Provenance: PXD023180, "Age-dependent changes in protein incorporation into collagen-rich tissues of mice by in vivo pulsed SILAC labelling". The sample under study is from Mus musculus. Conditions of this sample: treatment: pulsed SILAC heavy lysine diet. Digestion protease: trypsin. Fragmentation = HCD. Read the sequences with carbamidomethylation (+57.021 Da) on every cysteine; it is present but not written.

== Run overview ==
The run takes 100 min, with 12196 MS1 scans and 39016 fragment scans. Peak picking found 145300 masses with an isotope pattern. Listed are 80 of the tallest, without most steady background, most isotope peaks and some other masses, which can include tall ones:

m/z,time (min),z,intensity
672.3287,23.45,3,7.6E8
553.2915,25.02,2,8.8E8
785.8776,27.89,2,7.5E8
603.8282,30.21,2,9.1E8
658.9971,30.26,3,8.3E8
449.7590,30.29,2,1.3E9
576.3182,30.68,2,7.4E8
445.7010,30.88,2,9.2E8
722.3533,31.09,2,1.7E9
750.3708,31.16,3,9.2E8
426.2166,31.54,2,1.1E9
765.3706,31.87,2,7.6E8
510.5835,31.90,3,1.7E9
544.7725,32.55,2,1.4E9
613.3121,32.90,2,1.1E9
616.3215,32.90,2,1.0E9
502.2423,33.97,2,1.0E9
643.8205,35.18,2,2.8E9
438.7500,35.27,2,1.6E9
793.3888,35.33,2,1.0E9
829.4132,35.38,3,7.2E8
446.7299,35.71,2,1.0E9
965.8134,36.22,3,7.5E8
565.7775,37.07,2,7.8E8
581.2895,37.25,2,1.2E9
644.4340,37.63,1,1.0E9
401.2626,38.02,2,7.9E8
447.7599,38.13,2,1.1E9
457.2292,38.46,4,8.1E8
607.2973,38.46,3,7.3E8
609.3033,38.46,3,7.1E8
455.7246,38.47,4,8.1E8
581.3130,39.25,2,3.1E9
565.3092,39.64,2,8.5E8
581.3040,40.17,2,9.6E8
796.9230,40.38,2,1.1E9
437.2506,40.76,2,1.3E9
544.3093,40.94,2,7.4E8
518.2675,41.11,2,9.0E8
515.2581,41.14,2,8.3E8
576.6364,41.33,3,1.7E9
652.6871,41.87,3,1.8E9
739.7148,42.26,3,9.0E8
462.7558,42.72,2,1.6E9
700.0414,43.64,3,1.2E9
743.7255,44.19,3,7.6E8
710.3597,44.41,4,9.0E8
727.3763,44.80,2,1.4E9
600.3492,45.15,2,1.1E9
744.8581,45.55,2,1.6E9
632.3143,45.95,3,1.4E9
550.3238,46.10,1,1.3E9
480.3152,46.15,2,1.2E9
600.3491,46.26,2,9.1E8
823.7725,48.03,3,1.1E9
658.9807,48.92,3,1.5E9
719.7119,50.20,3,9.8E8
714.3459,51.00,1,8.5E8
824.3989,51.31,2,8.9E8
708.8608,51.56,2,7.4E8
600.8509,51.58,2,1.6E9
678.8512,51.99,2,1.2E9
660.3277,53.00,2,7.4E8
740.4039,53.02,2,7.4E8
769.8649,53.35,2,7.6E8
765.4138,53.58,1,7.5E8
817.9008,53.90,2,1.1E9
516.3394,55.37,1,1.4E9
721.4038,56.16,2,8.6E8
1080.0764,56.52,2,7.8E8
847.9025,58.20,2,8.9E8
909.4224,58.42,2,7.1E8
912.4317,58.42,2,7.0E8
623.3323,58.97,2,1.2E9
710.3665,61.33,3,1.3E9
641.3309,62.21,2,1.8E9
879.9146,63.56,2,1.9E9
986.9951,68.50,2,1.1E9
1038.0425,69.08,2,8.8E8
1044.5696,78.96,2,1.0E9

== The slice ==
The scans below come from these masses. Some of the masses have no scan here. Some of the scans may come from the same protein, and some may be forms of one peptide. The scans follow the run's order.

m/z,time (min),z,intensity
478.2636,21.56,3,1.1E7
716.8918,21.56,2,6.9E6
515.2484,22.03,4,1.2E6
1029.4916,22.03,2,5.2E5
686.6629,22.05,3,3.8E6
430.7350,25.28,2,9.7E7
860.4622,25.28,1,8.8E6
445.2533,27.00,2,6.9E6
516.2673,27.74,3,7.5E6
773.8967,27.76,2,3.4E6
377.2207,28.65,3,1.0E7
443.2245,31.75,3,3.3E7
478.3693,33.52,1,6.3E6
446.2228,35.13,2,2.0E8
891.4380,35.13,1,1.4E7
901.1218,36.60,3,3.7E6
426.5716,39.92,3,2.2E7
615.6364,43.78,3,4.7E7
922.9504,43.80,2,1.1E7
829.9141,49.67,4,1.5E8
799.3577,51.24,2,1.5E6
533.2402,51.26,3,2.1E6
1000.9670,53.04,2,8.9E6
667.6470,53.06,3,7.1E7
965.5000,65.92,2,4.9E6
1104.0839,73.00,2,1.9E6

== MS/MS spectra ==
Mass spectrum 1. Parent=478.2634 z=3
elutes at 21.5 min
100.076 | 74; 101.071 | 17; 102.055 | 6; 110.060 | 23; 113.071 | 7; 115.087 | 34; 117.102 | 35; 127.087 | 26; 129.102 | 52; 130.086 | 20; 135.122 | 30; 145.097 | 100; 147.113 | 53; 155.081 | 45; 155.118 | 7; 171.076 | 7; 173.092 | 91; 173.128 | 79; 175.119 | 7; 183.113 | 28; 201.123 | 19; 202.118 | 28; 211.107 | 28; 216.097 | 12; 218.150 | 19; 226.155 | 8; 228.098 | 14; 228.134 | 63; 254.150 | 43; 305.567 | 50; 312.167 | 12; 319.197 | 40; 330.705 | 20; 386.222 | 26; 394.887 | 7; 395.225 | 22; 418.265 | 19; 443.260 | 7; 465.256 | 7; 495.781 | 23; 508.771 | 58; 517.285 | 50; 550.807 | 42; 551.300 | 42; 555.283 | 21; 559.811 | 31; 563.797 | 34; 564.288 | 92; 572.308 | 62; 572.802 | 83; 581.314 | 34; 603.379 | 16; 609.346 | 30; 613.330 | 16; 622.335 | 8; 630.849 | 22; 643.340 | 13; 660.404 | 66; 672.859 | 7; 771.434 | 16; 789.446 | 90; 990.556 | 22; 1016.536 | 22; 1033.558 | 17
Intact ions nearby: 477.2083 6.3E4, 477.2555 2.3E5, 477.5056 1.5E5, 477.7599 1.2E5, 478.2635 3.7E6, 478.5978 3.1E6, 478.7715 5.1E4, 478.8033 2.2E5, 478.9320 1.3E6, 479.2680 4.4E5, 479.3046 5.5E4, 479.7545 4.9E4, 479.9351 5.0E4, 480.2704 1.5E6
Peak identities: 147.113 -> y1 +K; 218.150 -> y2 +A; 319.197 -> y3 +T; 418.265 -> y4 +V; 603.379 -> y6 +GK; 660.404 -> y7 +G; 330.705 -> y7++; 789.446 -> y8 +E; 395.225 -> y8++; 1033.558 -> y10 +SR(cit); 517.285 -> y10++; 581.314 -> y11++ +Q; 630.849 -> y12++ +V; 173.092 -> b2 +AT; 129.102 -> y1-H2O; 130.086 -> y1-NH3; 201.123 -> y2-NH3; 771.434 -> y8-H2O; 386.222 -> y8-H2O++; 465.256 -> y9-NH3++; 1016.536 -> y10-NH3; 508.771 -> y10-NH3++; 572.308 -> y11-H2O++; 572.802 -> y11-NH3++; 622.335 -> y12-NH3++; 672.859 -> y13-NH3++; 155.081 -> b2-H2O; 254.150 -> b3-H2O; 145.097 -> a2; 216.097 -> int(QS); 228.134 -> int(VQ); 101.071 -> immonium Q; 102.055 -> immonium E
Leading candidate: ATVQSR(cit)EGGKVTAK, high
From: Myosin-1 (Myh1, Q5SX40) (or a close relative)

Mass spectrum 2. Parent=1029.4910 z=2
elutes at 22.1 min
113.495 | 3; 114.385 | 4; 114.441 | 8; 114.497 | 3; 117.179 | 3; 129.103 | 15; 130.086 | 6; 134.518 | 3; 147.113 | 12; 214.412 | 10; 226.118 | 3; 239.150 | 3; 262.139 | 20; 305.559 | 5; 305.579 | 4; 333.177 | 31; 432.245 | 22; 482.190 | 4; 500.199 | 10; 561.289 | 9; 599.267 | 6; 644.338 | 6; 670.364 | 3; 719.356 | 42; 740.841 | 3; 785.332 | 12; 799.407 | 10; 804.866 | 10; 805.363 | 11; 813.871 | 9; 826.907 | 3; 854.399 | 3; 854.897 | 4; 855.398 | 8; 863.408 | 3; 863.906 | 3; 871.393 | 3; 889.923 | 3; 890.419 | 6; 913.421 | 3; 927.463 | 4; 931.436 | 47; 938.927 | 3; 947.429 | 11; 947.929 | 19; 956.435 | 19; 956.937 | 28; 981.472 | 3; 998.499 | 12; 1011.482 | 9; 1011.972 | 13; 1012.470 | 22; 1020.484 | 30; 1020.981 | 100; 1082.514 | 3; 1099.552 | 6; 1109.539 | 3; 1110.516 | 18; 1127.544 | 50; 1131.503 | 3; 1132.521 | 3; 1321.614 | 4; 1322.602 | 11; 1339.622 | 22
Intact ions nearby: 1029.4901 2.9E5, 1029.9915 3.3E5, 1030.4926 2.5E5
Peak identities: 147.113 -> y1 +K; 262.139 -> y2 +D; 333.177 -> y3 +A; 432.245 -> y4 +V; 561.289 -> y5 +E; 719.356 -> y7 +GT; 931.436 -> y9 +PD; 670.364 -> b5; 799.407 -> b6 +E; 927.463 -> b7 +Q; 998.499 -> b8 +A; 1127.544 -> b9 +E; 1339.622 -> b11 +PD; 813.871 -> b14++ +GTE; 863.408 -> b15++ +V; 956.435 -> b17++ +AD; 129.103 -> y1-H2O; 130.086 -> y1-NH3; 913.421 -> y9-H2O; 239.150 -> b2-H2O; 981.472 -> b8-NH3; 1109.539 -> b9-H2O; 1110.516 -> b9-NH3; 1321.614 -> b11-H2O; 1322.602 -> b11-NH3; 740.841 -> b13-NH3++; 804.866 -> b14-H2O++; 805.363 -> b14-NH3++; 854.399 -> b15-H2O++; 854.897 -> b15-NH3++; 889.923 -> b16-H2O++; 890.419 -> b16-NH3++; 947.429 -> b17-H2O++; 947.929 -> b17-NH3++; 1099.552 -> a9; 1020.484 -> p-H2O++; 1020.981 -> p-NH3++; 500.199 -> int(PDGTE); 599.267 -> int(PDGTEV); 863.906 -> b15++ iso1; 956.937 -> b17++ iso1
Leading candidate: QKQREEQAEPDGTEVADK, very high
From: Myosin-1 (Myh1, Q5SX40) (or a close relative)

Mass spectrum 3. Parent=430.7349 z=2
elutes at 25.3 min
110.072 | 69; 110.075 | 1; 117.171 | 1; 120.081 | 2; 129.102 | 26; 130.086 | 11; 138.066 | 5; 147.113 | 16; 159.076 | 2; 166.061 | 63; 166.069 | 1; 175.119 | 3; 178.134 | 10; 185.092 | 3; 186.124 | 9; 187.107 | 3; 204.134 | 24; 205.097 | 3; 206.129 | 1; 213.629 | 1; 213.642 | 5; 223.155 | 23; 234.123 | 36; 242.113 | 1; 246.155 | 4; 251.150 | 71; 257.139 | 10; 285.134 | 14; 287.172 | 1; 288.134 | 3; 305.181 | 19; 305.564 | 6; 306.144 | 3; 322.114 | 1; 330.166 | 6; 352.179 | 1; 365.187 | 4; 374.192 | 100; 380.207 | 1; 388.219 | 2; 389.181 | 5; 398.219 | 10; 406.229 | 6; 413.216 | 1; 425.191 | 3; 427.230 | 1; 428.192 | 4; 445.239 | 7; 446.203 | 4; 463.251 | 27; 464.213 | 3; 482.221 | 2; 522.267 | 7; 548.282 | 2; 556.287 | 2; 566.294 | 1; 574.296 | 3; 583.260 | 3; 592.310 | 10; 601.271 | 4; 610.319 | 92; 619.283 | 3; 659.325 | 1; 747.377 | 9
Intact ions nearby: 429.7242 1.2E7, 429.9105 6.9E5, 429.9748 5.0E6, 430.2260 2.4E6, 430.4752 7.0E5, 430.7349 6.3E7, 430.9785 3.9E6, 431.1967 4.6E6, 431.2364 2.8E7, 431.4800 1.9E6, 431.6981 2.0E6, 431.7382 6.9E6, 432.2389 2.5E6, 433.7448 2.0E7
Peak identities: 147.113 -> y1 +K; 204.134 -> y2 +G; 305.181 -> y3 +T; 406.229 -> y4 +T; 463.251 -> y5 +G; 610.319 -> y6 +F; 747.377 -> y7 +H; 374.192 -> y7++; 251.150 -> b2 +IH; 398.219 -> b3 +F; 556.287 -> b5 +GT; 129.102 -> y1-H2O; 130.086 -> y1-NH3; 186.124 -> y2-H2O; 187.107 -> y2-NH3; 287.172 -> y3-H2O; 388.219 -> y4-H2O; 445.239 -> y5-H2O; 592.310 -> y6-H2O; 365.187 -> y7-H2O++; 380.207 -> b3-H2O; 223.155 -> a2; 159.076 -> int(GT); 205.097 -> int(FG); 257.139 -> int(HF-CO); 285.134 -> int(HF); 288.134 -> int(FGT-H2O); 306.144 -> int(FGT); 110.072 -> immonium H; 120.081 -> immonium F
Leading candidate: IHFGTTGK, very high
From: Myosin-1 (Myh1, Q5SX40) (or a close relative)

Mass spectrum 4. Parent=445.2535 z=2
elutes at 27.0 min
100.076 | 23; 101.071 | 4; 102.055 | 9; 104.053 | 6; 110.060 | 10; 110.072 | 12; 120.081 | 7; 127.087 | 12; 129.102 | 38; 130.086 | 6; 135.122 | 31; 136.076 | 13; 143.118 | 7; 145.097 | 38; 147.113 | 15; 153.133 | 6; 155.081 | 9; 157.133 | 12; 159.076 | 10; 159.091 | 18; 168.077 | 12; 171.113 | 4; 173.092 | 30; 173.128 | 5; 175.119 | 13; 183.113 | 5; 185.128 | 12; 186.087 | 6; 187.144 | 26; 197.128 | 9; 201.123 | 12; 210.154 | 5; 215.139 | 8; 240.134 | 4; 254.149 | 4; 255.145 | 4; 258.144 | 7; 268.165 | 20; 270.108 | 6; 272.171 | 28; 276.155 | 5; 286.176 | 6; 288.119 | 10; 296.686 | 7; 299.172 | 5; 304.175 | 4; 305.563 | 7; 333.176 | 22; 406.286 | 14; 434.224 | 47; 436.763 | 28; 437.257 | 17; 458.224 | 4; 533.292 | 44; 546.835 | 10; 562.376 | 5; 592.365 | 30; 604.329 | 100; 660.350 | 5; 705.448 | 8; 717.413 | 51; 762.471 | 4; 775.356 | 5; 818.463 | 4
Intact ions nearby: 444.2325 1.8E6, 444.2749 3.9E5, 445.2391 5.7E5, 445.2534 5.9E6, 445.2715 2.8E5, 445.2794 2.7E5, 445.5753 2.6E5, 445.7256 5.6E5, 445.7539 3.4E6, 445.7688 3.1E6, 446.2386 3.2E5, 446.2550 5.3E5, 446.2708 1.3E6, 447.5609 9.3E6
Peak identities: 147.113 -> y1 +K; 276.155 -> y2 +E; 333.176 -> y3 +G; 434.224 -> y4 +T; 533.292 -> y5 +V; 604.329 -> y6 +A; 717.413 -> y7 +I; 818.463 -> y8 +T; 173.092 -> b2 +AT; 286.176 -> b3 +I; 129.102 -> y1-H2O; 130.086 -> y1-NH3; 258.144 -> y2-H2O; 155.081 -> b2-H2O; 268.165 -> b3-H2O; 145.097 -> a2; 143.118 -> int(AV-CO); 157.133 -> int(IA-CO); 159.076 -> int(TG); 171.113 -> int(AV); 173.128 -> int(VT-CO); 183.113 -> int(VT-H2O); 185.128 -> int(IA); 187.144 -> int(TI-CO); 197.128 -> int(TI-H2O); 201.123 -> int(VT); 215.139 -> int(TI); 270.108 -> int(TGE-H2O); 288.119 -> int(TGE); 102.055 -> immonium E
Leading candidate: ATIAVTGEK, very high
From: Myosin-1 (Myh1, Q5SX40)

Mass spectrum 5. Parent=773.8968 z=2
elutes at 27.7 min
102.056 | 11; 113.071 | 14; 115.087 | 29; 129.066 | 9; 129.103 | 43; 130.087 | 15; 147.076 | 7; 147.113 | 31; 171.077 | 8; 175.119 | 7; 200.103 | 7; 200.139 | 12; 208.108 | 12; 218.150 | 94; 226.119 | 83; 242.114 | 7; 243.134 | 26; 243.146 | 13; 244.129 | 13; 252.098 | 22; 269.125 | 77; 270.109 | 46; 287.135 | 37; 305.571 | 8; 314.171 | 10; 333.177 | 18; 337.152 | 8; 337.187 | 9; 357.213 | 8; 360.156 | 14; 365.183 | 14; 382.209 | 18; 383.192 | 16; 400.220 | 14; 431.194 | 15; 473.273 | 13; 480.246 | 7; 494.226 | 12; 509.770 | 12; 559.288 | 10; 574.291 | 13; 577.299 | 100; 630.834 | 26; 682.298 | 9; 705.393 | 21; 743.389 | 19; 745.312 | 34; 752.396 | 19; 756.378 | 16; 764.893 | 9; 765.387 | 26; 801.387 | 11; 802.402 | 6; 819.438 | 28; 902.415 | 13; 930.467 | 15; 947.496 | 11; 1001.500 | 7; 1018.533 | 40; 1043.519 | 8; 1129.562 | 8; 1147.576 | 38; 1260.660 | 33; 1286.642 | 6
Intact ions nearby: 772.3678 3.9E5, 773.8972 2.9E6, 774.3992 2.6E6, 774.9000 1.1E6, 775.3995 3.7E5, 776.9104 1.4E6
Peak identities: 147.113 -> y1 +K; 218.150 -> y2 +A; 333.177 -> y3 +D; 480.246 -> y4 +F; 577.299 -> y5 +P; 705.393 -> y6 +K; 819.438 -> y7 +N; 947.496 -> y8 +Q; 1018.533 -> y9 +A; 509.770 -> y9++; 1147.576 -> y10 +E; 574.291 -> y10++; 1260.660 -> y11 +I; 630.834 -> y11++; 287.135 -> b2 +ER(cit); 400.220 -> b3 +I; 129.103 -> y1-H2O; 130.087 -> y1-NH3; 200.139 -> y2-H2O; 559.288 -> y5-H2O; 930.467 -> y8-NH3; 1001.500 -> y9-NH3; 1129.562 -> y10-H2O; 269.125 -> b2-H2O; 270.109 -> b2-NH3; 382.209 -> b3-H2O; 383.192 -> b3-NH3; 102.056 -> a1; 764.893 -> p-H2O++; 765.387 -> p-NH3++; 200.103 -> int(AQ); 243.134 -> int(IE); 243.146 -> int(NK); 314.171 -> int(IEA); 360.156 -> int(PFD); 431.194 -> int(PFDA)
Leading candidate: ER(cit)IEAQNKPFDAK, high
From: Myosin-1 (Myh1, Q5SX40) (or a close relative)

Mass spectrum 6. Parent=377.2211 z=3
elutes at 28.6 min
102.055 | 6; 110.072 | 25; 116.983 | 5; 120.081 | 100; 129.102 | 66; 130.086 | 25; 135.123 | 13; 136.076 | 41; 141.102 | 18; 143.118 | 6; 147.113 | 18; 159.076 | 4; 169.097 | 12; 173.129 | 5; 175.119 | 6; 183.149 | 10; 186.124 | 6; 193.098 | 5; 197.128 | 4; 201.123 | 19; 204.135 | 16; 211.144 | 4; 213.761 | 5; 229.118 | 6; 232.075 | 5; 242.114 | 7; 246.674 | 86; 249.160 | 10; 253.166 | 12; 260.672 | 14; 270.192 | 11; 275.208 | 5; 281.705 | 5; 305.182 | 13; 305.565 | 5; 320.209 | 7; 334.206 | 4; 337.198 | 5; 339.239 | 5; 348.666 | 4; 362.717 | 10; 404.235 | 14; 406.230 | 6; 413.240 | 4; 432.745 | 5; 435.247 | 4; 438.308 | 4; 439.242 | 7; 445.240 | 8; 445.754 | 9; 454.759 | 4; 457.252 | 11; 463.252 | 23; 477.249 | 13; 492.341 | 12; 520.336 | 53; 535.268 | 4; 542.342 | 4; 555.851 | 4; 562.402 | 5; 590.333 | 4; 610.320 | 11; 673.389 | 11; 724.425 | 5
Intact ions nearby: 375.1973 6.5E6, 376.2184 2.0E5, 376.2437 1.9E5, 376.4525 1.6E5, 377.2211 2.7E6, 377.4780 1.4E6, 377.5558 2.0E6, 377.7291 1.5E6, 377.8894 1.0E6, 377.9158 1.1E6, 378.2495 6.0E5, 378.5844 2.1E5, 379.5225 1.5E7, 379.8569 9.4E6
Against scan 3, this peptide measures about 269.19 Da heavier. Recurring here: that scan's y1, y2, y3, y4, y5 and y6. Moved by the same mass: scan 3's b2 to 520.336 (b4 here).
Peak identities: 147.113 -> y1 +K; 204.135 -> y2 +G; 305.182 -> y3 +T; 406.230 -> y4 +T; 463.252 -> y5 +G; 610.320 -> y6 +F; 270.192 -> b2 +IR; 520.336 -> b4 +IH; 260.672 -> b4++; 334.206 -> b5++ +F; 724.425 -> b6 +G; 362.717 -> b6++; 413.240 -> b7++ +T; 129.102 -> y1-H2O; 130.086 -> y1-NH3; 186.124 -> y2-H2O; 445.240 -> y5-H2O; 253.166 -> b2-NH3; 404.235 -> b7-H2O++; 454.759 -> b8-H2O++; 492.341 -> a4; 159.076 -> int(GT); 110.072 -> immonium H; 120.081 -> immonium F
Leading candidate: IRIHFGTTGK, very high
From: Myosin-1 (Myh1, Q5SX40) (or a close relative)

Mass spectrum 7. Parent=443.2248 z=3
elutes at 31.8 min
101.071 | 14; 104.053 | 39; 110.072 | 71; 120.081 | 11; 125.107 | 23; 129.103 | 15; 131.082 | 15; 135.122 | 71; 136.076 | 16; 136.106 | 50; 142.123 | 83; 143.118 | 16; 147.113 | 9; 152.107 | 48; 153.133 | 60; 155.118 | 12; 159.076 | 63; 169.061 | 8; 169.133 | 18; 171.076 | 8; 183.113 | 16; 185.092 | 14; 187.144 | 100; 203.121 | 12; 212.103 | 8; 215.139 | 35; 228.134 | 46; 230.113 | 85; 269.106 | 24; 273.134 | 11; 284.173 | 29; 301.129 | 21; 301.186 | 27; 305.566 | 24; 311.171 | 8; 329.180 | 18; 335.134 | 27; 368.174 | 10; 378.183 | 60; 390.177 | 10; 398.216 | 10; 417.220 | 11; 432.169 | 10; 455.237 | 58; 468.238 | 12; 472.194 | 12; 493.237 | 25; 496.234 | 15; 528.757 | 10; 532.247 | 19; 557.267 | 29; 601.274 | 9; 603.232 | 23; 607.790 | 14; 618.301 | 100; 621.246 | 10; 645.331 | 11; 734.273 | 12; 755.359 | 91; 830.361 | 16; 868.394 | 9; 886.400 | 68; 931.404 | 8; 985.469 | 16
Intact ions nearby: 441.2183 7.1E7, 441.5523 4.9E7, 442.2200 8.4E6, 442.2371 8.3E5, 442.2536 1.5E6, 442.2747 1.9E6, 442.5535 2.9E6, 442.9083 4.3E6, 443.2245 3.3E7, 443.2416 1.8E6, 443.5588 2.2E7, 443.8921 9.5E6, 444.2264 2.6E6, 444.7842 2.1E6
Peak identities: 153.133 -> y1 +K(+6); 284.173 -> y2 +M; 398.216 -> y3 +N; 455.237 -> y4 +G; 618.301 -> y5 +Y; 755.359 -> y6 +H; 378.183 -> y6++; 886.400 -> y7 +M; 985.469 -> y8 +V; 493.237 -> y8++; 528.757 -> y9++ +A; 557.267 -> y10++ +G; 607.790 -> y11++ +T; 215.139 -> b2 +LT; 135.122 -> y1-H2O; 136.106 -> y1-NH3; 601.274 -> y5-NH3; 187.144 -> a2; 131.082 -> int(TG-CO); 159.076 -> int(TG); 212.103 -> int(TGA-H2O); 228.134 -> int(GAV); 230.113 -> int(TGA); 269.106 -> int(MH); 273.134 -> int(HY-CO); 301.129 -> int(HY); 329.180 -> int(TGAV); 335.134 -> int(YGN); 368.174 -> int(VMH); 432.169 -> int(MHY); 472.194 -> int(HYGN); 104.053 -> immonium M; 110.072 -> immonium H; 136.076 -> immonium Y
Leading candidate: LTGAVMHYGNMK(+6), very high
From: Myosin-1 (Myh1, Q5SX40) (or a close relative)

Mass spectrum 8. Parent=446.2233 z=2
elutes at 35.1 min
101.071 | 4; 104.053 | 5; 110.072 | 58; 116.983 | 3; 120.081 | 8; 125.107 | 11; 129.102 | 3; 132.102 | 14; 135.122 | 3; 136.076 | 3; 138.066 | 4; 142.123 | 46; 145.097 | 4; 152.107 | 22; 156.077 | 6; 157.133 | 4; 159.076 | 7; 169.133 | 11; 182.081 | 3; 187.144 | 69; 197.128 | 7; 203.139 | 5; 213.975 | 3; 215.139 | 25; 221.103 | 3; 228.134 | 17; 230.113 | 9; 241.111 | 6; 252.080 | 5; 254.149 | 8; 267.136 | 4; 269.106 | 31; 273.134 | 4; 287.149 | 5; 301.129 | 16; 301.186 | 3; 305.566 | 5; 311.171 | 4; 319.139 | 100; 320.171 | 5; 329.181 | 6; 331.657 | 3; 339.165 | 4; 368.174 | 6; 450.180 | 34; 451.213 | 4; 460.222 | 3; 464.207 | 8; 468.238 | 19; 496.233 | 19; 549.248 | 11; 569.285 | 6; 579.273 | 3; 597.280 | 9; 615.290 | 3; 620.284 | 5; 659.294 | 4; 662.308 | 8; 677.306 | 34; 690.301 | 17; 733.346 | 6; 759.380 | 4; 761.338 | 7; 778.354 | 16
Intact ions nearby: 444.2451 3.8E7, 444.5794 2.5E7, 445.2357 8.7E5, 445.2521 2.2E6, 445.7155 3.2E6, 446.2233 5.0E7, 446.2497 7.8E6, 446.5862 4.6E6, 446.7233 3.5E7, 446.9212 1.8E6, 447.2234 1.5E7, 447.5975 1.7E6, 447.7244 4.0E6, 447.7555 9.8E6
Compared with scan 7, the neutral mass is about 436.22 Da lighter. The peaks in common include that scan's b2. Moved by the same mass: scan 7's y5 to 182.081 (y1 here), y6 to 319.139 (y2 here), y7 to 450.180 (y3 here), y8 to 549.248 (y4 here).
Peak identities: 182.081 -> y1 +Y; 319.139 -> y2 +H; 450.180 -> y3 +M; 549.248 -> y4 +V; 620.284 -> y5 +A; 677.306 -> y6 +G; 778.354 -> y7 +T; 215.139 -> b2 +LT; 301.129 -> y2-H2O; 197.128 -> b2-H2O; 254.149 -> b3-H2O; 187.144 -> a2; 159.076 -> int(TG); 228.134 -> int(GAV); 230.113 -> int(TGA); 241.111 -> int(MH-CO); 269.106 -> int(MH); 329.181 -> int(TGAV); 368.174 -> int(VMH); 104.053 -> immonium M; 110.072 -> immonium H; 136.076 -> immonium Y
Leading candidate: LTGAVMHY, very high
From: Myosin-1 (Myh1, Q5SX40) (or a close relative)

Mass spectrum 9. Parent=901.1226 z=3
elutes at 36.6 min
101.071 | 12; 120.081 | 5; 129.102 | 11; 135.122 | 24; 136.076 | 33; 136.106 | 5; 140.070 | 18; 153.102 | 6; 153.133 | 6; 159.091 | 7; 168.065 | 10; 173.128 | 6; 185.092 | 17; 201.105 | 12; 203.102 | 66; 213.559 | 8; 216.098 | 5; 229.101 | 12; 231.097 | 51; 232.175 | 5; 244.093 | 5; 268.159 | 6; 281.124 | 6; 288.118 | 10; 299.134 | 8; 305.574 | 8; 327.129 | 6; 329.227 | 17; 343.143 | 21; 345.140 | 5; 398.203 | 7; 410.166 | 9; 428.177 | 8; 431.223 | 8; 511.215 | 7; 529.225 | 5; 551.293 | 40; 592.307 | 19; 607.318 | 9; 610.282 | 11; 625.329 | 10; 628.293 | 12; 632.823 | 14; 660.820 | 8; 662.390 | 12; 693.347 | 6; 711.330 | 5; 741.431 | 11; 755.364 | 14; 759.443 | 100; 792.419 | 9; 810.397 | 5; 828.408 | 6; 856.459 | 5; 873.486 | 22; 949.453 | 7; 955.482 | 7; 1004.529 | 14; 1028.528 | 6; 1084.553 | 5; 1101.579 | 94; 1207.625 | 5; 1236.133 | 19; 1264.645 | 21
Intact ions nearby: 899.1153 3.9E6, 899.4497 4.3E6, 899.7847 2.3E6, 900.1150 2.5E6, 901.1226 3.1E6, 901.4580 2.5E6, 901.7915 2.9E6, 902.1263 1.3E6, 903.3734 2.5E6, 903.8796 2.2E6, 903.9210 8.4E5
Peak identities: 153.133 -> y1 +K(+6); 268.159 -> y2 +D; 431.223 -> y3 +Y; 662.390 -> y5 +PK(+6); 759.443 -> y6 +P; 873.486 -> y7 +N; 1004.529 -> y8 +M; 1101.579 -> y9 +P; 551.293 -> y9++; 1264.645 -> y10 +Y; 632.823 -> y10++; 1028.528 -> y17++; 1207.625 -> y21++; 1236.133 -> y22++ +G; 231.097 -> b2 +TE; 288.118 -> b3 +G; 345.140 -> b4 +G; 135.122 -> y1-H2O; 136.106 -> y1-NH3; 741.431 -> y6-H2O; 856.459 -> y7-NH3; 1084.553 -> y9-NH3; 327.129 -> b4-H2O; 428.177 -> b5-H2O; 529.225 -> b6-H2O; 628.293 -> b7-H2O; 828.408 -> b9-H2O; 660.820 -> b13-H2O++; 203.102 -> a2; 201.105 -> int(PM-CO); 216.098 -> int(GGT); 229.101 -> int(PM); 232.175 -> int(PK(+6)); 244.093 -> int(DQ); 329.227 -> int(PPK(+6)); 343.143 -> int(PMN); 607.318 -> int(PPK(+6)YD); 101.071 -> immonium Q; 136.076 -> immonium Y
Leading candidate: TEGGTTVTVK(+6)DDQVYPMNPPK(+6)YDK(+6), very high
From: Myosin-1 (Myh1, Q5SX40)

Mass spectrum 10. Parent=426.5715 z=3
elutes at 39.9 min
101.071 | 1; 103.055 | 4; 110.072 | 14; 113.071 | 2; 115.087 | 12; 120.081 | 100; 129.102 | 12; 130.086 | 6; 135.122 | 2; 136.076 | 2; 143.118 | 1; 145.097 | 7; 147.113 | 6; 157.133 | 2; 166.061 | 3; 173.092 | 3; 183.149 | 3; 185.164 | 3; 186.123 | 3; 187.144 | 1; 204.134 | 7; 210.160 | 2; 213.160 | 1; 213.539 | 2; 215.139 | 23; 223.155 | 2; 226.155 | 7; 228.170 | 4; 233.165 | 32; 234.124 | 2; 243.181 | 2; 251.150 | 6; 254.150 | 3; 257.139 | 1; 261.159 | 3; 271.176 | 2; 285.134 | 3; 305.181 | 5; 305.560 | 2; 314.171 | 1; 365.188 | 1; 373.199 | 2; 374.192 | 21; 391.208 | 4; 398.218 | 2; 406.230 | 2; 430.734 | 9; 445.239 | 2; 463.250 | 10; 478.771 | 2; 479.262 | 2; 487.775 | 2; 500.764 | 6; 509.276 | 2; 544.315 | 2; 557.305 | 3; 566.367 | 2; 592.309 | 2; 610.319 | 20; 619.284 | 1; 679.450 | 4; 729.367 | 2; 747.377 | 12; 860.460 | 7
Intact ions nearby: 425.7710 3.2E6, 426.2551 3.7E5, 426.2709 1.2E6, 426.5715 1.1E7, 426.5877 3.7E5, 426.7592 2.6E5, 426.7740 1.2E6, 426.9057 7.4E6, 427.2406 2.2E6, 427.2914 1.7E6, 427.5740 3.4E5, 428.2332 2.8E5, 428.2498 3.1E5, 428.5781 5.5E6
Compared with scan 6, the neutral mass is about 148.05 Da heavier. Shared peaks include that scan's y1, y2, y3, y4, y5 and y6.
Peak identities: 147.113 -> y1 +K; 204.134 -> y2 +G; 305.181 -> y3 +T; 406.230 -> y4 +T; 463.250 -> y5 +G; 610.319 -> y6 +F; 747.377 -> y7 +H; 374.192 -> y7++; 860.460 -> y8 +I; 430.734 -> y8++; 509.276 -> y9++ +R(cit); 261.159 -> b2 +FI; 129.102 -> y1-H2O; 130.086 -> y1-NH3; 186.123 -> y2-H2O; 445.239 -> y5-H2O; 592.309 -> y6-H2O; 729.367 -> y7-H2O; 365.188 -> y7-H2O++; 500.764 -> y9-NH3++; 233.165 -> a2; 223.155 -> int(IH-CO); 243.181 -> int(IR(cit)-CO); 251.150 -> int(IH); 257.139 -> int(HF-CO); 271.176 -> int(IR(cit)); 285.134 -> int(HF); 398.218 -> int(IHF); 110.072 -> immonium H; 120.081 -> immonium F
Leading candidate: FIR(cit)IHFGTTGK, high
From: Myosin-1 (Myh1, Q5SX40) (or a close relative)

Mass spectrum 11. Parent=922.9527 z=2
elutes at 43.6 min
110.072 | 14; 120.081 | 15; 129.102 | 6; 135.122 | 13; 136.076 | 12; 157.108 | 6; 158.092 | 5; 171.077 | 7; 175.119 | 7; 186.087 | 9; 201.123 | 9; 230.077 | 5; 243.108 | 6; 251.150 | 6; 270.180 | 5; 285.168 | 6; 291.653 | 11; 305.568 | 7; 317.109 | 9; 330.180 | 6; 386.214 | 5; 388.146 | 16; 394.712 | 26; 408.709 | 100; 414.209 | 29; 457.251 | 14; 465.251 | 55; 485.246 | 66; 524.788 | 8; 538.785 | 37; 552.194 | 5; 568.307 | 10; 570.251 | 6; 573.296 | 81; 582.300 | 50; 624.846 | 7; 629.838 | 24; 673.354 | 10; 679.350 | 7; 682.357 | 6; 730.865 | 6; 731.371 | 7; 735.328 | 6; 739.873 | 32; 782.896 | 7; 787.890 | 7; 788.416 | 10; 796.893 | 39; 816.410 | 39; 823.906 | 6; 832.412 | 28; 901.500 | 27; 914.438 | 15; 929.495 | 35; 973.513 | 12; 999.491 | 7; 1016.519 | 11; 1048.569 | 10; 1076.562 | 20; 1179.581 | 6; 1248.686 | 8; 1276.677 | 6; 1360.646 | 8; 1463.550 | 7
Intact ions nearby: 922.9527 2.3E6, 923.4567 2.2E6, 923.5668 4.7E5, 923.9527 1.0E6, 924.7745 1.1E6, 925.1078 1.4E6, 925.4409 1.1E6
Peak identities: 1360.646 -> y12; 285.168 -> b2 +RQ; 414.209 -> b3 +E; 485.246 -> b4 +A; 582.300 -> b5 +P; 679.350 -> b6 +P; 816.410 -> b7 +H; 929.495 -> b8 +I; 465.251 -> b8++; 1076.562 -> b9 +F; 538.785 -> b9++; 1276.677 -> b11 +SI; 682.357 -> b12++ +S; 739.873 -> b13++ +D; 796.893 -> b14++ +N; 832.412 -> b15++ +A; 552.194 -> y5-NH3; 573.296 -> b10-H2O++; 629.838 -> b11-H2O++; 673.354 -> b12-H2O++; 730.865 -> b13-H2O++; 787.890 -> b14-H2O++; 823.906 -> b15-NH3++; 386.214 -> a3; 457.251 -> a4; 788.416 -> a7; 901.500 -> a8; 1048.569 -> a9; 1248.686 -> a11; 914.438 -> p-NH3++; 158.092 -> int(NA-CO); 186.087 -> int(NA); 201.123 -> int(SI); 230.077 -> int(DN); 251.150 -> int(HI); 317.109 -> int(SDN); 388.146 -> int(SDNA); 110.072 -> immonium H; 120.081 -> immonium F; 136.076 -> immonium Y; 731.371 -> b13-H2O++ iso1
Leading candidate: RQEAPPHIFSISDNAY, very high
From: Myosin-1 (Myh1, Q5SX40) (or a close relative)

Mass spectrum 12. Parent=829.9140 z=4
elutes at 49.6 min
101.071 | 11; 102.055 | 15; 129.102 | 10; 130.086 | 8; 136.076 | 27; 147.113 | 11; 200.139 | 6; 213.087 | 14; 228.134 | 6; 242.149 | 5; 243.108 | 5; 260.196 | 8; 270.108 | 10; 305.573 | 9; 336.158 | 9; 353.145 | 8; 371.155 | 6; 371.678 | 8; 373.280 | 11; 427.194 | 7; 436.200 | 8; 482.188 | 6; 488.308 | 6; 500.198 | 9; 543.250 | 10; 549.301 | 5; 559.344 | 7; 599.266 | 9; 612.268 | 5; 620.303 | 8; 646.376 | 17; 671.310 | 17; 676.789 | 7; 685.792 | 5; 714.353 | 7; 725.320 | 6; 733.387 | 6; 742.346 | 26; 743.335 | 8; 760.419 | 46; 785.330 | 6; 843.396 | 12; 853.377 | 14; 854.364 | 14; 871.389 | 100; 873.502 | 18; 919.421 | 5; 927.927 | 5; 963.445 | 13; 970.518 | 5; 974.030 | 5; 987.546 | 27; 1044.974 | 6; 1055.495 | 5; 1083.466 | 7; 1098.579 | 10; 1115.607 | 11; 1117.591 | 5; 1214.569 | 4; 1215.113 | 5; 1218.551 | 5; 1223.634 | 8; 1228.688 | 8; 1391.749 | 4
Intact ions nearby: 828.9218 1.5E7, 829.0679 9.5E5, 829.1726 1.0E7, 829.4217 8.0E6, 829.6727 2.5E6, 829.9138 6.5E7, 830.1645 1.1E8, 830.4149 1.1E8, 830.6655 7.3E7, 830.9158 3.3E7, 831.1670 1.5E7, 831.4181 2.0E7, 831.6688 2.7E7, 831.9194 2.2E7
Peak identities: 147.113 -> y1 +K; 260.196 -> y2 +L; 373.280 -> y3 +L; 488.308 -> y4 +D; 559.344 -> y5 +A; 646.376 -> y6 +S; 760.419 -> y7 +N; 873.502 -> y8 +L; 987.546 -> y9 +N; 1115.607 -> y10 +Q; 1228.688 -> y11 +L; 1391.749 -> y12 +Y; 974.030 -> y18++; 1117.591 -> y21++ +GTE; 1223.634 -> y23++ +PD; 543.250 -> b4; 671.310 -> b5 +Q; 336.158 -> b5++; 742.346 -> b6 +A; 371.678 -> b6++; 871.389 -> b7 +E; 436.200 -> b7++; 1083.466 -> b9 +PD; 685.792 -> b12++ +GTE; 927.927 -> b17++; 963.445 -> b18++ +A; 1044.974 -> b19++ +Y; 129.102 -> y1-H2O; 130.086 -> y1-NH3; 970.518 -> y9-NH3; 1098.579 -> y10-NH3; 549.301 -> y10-H2O++; 1215.113 -> y23-NH3++; 725.320 -> b6-NH3; 853.377 -> b7-H2O; 854.364 -> b7-NH3; 427.194 -> b7-H2O++; 612.268 -> b11-H2O++; 676.789 -> b12-H2O++; 101.071 -> a1; 714.353 -> a6; 843.396 -> a7; 200.139 -> int(KA); 213.087 -> int(PD); 228.134 -> int(NL); 242.149 -> int(LQ); 243.108 -> int(QN); 270.108 -> int(PDG); 371.155 -> int(PDGT); 500.198 -> int(PDGTE); 599.266 -> int(PDGTEV); 102.055 -> immonium E; 136.076 -> immonium Y
Leading candidate: QREEQAEPDGTEVADKAAYLQNLNSADLLK, very high
From: Myosin-1 (Myh1, Q5SX40)

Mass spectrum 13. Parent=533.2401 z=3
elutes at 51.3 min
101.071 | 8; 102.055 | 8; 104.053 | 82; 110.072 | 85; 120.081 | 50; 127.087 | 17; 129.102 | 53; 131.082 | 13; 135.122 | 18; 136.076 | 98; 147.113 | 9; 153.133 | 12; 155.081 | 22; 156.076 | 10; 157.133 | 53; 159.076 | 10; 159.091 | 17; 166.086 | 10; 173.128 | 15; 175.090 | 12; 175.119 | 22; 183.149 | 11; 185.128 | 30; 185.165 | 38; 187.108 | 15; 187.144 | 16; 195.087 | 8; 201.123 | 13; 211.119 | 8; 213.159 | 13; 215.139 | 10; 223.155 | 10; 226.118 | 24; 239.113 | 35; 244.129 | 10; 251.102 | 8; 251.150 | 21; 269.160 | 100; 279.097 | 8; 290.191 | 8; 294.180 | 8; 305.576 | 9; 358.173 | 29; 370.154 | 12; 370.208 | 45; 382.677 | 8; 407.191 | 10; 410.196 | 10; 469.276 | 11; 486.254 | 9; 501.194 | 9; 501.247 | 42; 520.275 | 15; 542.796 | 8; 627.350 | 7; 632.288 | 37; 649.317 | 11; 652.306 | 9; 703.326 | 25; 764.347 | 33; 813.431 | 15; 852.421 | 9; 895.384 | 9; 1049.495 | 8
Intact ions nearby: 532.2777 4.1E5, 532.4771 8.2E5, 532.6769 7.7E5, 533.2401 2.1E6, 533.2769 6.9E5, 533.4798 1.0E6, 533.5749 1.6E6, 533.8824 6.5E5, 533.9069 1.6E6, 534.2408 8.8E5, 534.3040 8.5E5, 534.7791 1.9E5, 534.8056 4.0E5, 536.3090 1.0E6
Peak identities: 269.160 -> y2 +HL; 370.208 -> y3 +T; 501.247 -> y4 +M; 632.288 -> y5 +M; 703.326 -> y6 +A; 279.097 -> b2 +YD; 407.191 -> b3 +K; 520.275 -> b4 +I; 649.317 -> b5 +E; 764.347 -> b6 +D; 382.677 -> b6++; 895.384 -> b7 +M; 251.150 -> y2-H2O; 251.102 -> a2; 211.119 -> int(TH-CO); 239.113 -> int(TH); 244.129 -> int(DK); 370.154 -> int(MTH); 486.254 -> int(DKIE); 501.194 -> int(MMTH); 102.055 -> immonium E; 104.053 -> immonium M; 110.072 -> immonium H; 136.076 -> immonium Y
Leading candidate: YDKIEDMAMMTHL, very high
From: Myosin-1 (Myh1, Q5SX40) (or a close relative)

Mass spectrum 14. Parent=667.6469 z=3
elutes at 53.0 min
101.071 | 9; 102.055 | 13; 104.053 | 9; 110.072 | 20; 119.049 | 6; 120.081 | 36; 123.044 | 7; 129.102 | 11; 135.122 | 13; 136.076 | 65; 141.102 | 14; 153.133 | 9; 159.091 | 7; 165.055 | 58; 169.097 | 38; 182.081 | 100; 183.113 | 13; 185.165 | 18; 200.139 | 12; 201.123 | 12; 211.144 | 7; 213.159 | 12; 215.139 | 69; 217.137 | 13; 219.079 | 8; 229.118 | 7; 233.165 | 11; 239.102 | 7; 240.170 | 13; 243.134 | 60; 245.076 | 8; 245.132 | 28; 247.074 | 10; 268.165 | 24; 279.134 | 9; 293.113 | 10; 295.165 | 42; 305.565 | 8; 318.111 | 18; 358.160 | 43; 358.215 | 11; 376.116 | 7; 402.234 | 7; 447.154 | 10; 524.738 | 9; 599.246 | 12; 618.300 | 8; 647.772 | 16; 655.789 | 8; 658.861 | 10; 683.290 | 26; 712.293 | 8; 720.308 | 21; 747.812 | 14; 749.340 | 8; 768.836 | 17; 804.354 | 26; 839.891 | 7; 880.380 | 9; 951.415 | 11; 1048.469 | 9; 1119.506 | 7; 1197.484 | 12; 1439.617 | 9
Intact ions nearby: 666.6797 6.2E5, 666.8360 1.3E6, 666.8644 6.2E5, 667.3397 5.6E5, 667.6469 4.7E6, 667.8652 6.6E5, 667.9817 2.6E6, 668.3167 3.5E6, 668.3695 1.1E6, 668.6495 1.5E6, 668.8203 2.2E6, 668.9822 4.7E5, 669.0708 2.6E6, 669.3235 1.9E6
Peak identities: 182.081 -> y1 +Y; 295.165 -> y2 +L; 243.134 -> b2 +IE; 358.160 -> b3 +D; 655.789 -> b11++; 1439.617 -> b12 +E; 720.308 -> b12++; 768.836 -> b13++ +P; 804.354 -> b14++ +A; 215.139 -> a2; 141.102 -> int(PA-CO); 169.097 -> int(PA); 185.165 -> int(VL-CO); 213.159 -> int(VL); 219.079 -> int(DM-CO); 245.076 -> int(ED); 247.074 -> int(DM); 268.165 -> int(PAV); 318.111 -> int(DMA); 376.116 -> int(EDM); 447.154 -> int(EDMA); 102.055 -> immonium E; 104.053 -> immonium M; 110.072 -> immonium H; 136.076 -> immonium Y
Leading candidate: IEDMAMMTHLHEPAVLY, very high
From: Myosin-1 (Myh1, Q5SX40) (or a close relative)

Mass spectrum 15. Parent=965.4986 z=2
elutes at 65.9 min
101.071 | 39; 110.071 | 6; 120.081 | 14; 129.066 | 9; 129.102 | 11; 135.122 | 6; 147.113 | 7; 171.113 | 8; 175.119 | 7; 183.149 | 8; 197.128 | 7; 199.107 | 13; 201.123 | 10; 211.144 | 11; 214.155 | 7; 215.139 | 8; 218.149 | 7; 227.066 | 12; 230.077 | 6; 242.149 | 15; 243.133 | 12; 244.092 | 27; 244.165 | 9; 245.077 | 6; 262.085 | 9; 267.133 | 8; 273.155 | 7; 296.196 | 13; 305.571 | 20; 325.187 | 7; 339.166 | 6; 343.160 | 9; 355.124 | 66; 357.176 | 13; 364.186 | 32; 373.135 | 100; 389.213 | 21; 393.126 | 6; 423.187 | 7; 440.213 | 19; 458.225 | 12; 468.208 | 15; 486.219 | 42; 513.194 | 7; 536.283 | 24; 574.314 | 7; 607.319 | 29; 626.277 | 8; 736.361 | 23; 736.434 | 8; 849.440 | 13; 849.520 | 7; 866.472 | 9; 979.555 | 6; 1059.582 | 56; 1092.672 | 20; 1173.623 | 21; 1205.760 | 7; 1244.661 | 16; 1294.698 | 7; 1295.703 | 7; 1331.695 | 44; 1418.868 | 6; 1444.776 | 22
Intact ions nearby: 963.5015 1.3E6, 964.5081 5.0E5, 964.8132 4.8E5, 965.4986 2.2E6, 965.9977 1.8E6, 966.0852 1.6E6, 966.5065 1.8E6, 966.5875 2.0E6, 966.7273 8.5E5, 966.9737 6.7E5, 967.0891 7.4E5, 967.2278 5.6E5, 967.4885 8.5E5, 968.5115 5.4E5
Peak identities: 147.113 -> y1 +K; 218.149 -> y2 +A; 389.213 -> y4 +GN; 536.283 -> y5 +F; 607.319 -> y6 +A; 736.361 -> y7 +E; 849.440 -> y8 +L; 1059.582 -> y10 +PL; 1173.623 -> y11 +N; 1244.661 -> y12 +A; 1331.695 -> y13 +S; 1444.776 -> y14 +I; 245.077 -> b2 +ED; 373.135 -> b3 +Q; 486.219 -> b4 +I; 129.102 -> y1-H2O; 201.123 -> y2-NH3; 227.066 -> b2-H2O; 355.124 -> b3-H2O; 468.208 -> b4-H2O; 458.225 -> a4; 183.149 -> int(PL-CO); 211.144 -> int(PL); 214.155 -> int(QI-CO); 215.139 -> int(LE-CO); 242.149 -> int(QI); 243.133 -> int(LE); 244.092 -> int(DQ); 325.187 -> int(NPL); 357.176 -> int(DQI); 101.071 -> immonium Q; 120.081 -> immonium F
Leading candidate: EDQIISANPLLEAFGNAK, very high
From: Myosin-1 (Myh1, Q5SX40) (or a close relative)

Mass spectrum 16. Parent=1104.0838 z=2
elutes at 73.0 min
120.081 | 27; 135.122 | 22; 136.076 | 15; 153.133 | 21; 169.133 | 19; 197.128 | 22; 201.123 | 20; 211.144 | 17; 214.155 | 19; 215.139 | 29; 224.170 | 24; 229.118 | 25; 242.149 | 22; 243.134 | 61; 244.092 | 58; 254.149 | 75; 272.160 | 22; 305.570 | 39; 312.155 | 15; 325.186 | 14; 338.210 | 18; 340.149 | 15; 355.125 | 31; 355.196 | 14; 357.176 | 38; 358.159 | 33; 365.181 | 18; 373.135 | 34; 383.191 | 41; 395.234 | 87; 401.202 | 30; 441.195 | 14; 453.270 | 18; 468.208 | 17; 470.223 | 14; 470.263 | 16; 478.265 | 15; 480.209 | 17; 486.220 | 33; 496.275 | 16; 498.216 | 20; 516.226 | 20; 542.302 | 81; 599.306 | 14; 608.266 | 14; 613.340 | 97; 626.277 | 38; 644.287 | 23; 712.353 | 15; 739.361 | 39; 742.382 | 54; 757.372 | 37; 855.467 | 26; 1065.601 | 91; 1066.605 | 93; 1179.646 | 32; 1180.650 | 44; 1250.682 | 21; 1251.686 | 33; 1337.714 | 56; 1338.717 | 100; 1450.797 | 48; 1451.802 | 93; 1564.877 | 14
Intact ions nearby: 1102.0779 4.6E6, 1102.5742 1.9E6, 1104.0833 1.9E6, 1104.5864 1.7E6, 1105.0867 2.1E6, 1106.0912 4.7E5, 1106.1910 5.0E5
Peak identities: 153.133 -> y1 +K(+6); 224.170 -> y2 +A; 338.210 -> y3 +N; 395.234 -> y4 +G; 542.302 -> y5 +F; 613.340 -> y6 +A; 742.382 -> y7 +E; 855.467 -> y8 +L; 1065.601 -> y10 +PL; 1179.646 -> y11 +N; 1250.682 -> y12 +A; 1337.714 -> y13 +S; 1450.797 -> y14 +I; 272.160 -> b3 +GTL; 401.202 -> b4 +E; 516.226 -> b5 +D; 644.287 -> b6 +Q; 757.372 -> b7 +I; 135.122 -> y1-H2O; 254.149 -> b3-H2O; 383.191 -> b4-H2O; 498.216 -> b5-H2O; 626.277 -> b6-H2O; 739.361 -> b7-H2O; 197.128 -> int(TL-H2O); 201.123 -> int(IS); 211.144 -> int(PL); 214.155 -> int(QI-CO); 215.139 -> int(TL); 242.149 -> int(QI); 243.134 -> int(LE); 244.092 -> int(DQ); 325.186 -> int(NPL); 340.149 -> int(LED-H2O); 355.125 -> int(EDQ-H2O); 357.176 -> int(DQI); 358.159 -> int(LED); 373.135 -> int(EDQ); 453.270 -> int(PLLE); 470.263 -> int(DQII); 486.220 -> int(LEDQ); 120.081 -> immonium F; 1066.605 -> y10 iso1; 1180.650 -> y11 iso1
Leading candidate: GTLEDQIISANPLLEAFGNAK(+6), very high
From: Myosin-1 (Myh1, Q5SX40) (or a close relative)

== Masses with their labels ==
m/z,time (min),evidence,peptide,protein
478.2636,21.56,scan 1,ATVQSR(cit)EGGKVTAK,Myh1 (or a close relative)
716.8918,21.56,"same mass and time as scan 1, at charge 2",ATVQSR(cit)EGGKVTAK,Myh1 (or a close relative)
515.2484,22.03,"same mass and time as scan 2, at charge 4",QKQREEQAEPDGTEVADK,Myh1 (or a close relative)
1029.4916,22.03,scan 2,QKQREEQAEPDGTEVADK,Myh1 (or a close relative)
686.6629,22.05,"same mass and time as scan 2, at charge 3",QKQREEQAEPDGTEVADK,Myh1 (or a close relative)
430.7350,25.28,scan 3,IHFGTTGK,Myh1 (or a close relative)
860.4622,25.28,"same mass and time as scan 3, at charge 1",IHFGTTGK,Myh1 (or a close relative)
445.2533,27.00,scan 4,ATIAVTGEK,Myh1
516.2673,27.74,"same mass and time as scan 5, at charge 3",ER(cit)IEAQNKPFDAK,Myh1 (or a close relative)
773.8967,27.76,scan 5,ER(cit)IEAQNKPFDAK,Myh1 (or a close relative)
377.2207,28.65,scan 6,IRIHFGTTGK,Myh1 (or a close relative)
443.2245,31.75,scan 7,LTGAVMHYGNMK(+6),Myh1 (or a close relative)
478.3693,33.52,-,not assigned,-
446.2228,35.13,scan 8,LTGAVMHY,Myh1 (or a close relative)
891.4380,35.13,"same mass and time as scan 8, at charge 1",LTGAVMHY,Myh1 (or a close relative)
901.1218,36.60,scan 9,TEGGTTVTVK(+6)DDQVYPMNPPK(+6)YDK(+6),Myh1
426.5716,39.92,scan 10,FIR(cit)IHFGTTGK,Myh1 (or a close relative)
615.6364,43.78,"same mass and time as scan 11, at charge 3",RQEAPPHIFSISDNAY,Myh1 (or a close relative)
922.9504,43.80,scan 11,RQEAPPHIFSISDNAY,Myh1 (or a close relative)
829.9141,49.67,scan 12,QREEQAEPDGTEVADKAAYLQNLNSADLLK,Myh1
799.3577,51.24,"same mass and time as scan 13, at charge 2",YDKIEDMAMMTHL,Myh1 (or a close relative)
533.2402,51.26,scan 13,YDKIEDMAMMTHL,Myh1 (or a close relative)
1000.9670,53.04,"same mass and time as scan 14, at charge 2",IEDMAMMTHLHEPAVLY,Myh1 (or a close relative)
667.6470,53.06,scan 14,IEDMAMMTHLHEPAVLY,Myh1 (or a close relative)
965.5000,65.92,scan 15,EDQIISANPLLEAFGNAK,Myh1 (or a close relative)
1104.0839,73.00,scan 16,GTLEDQIISANPLLEAFGNAK(+6),Myh1 (or a close relative)

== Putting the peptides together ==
- Scans 1, 2, 3, 4, 5, 6, 7, 8, 9, 10, 11, 12, 13, 14, 15 and 16: 16 peptides of Myosin-1 (Myh1, Q5SX40). These scans cover residues 23-35, 50-104, 148-163, 197-205, 217-237, 250-260, 355-366 and 369-400 of its 1942 residues. 13 of the peptides could also come from a close relative.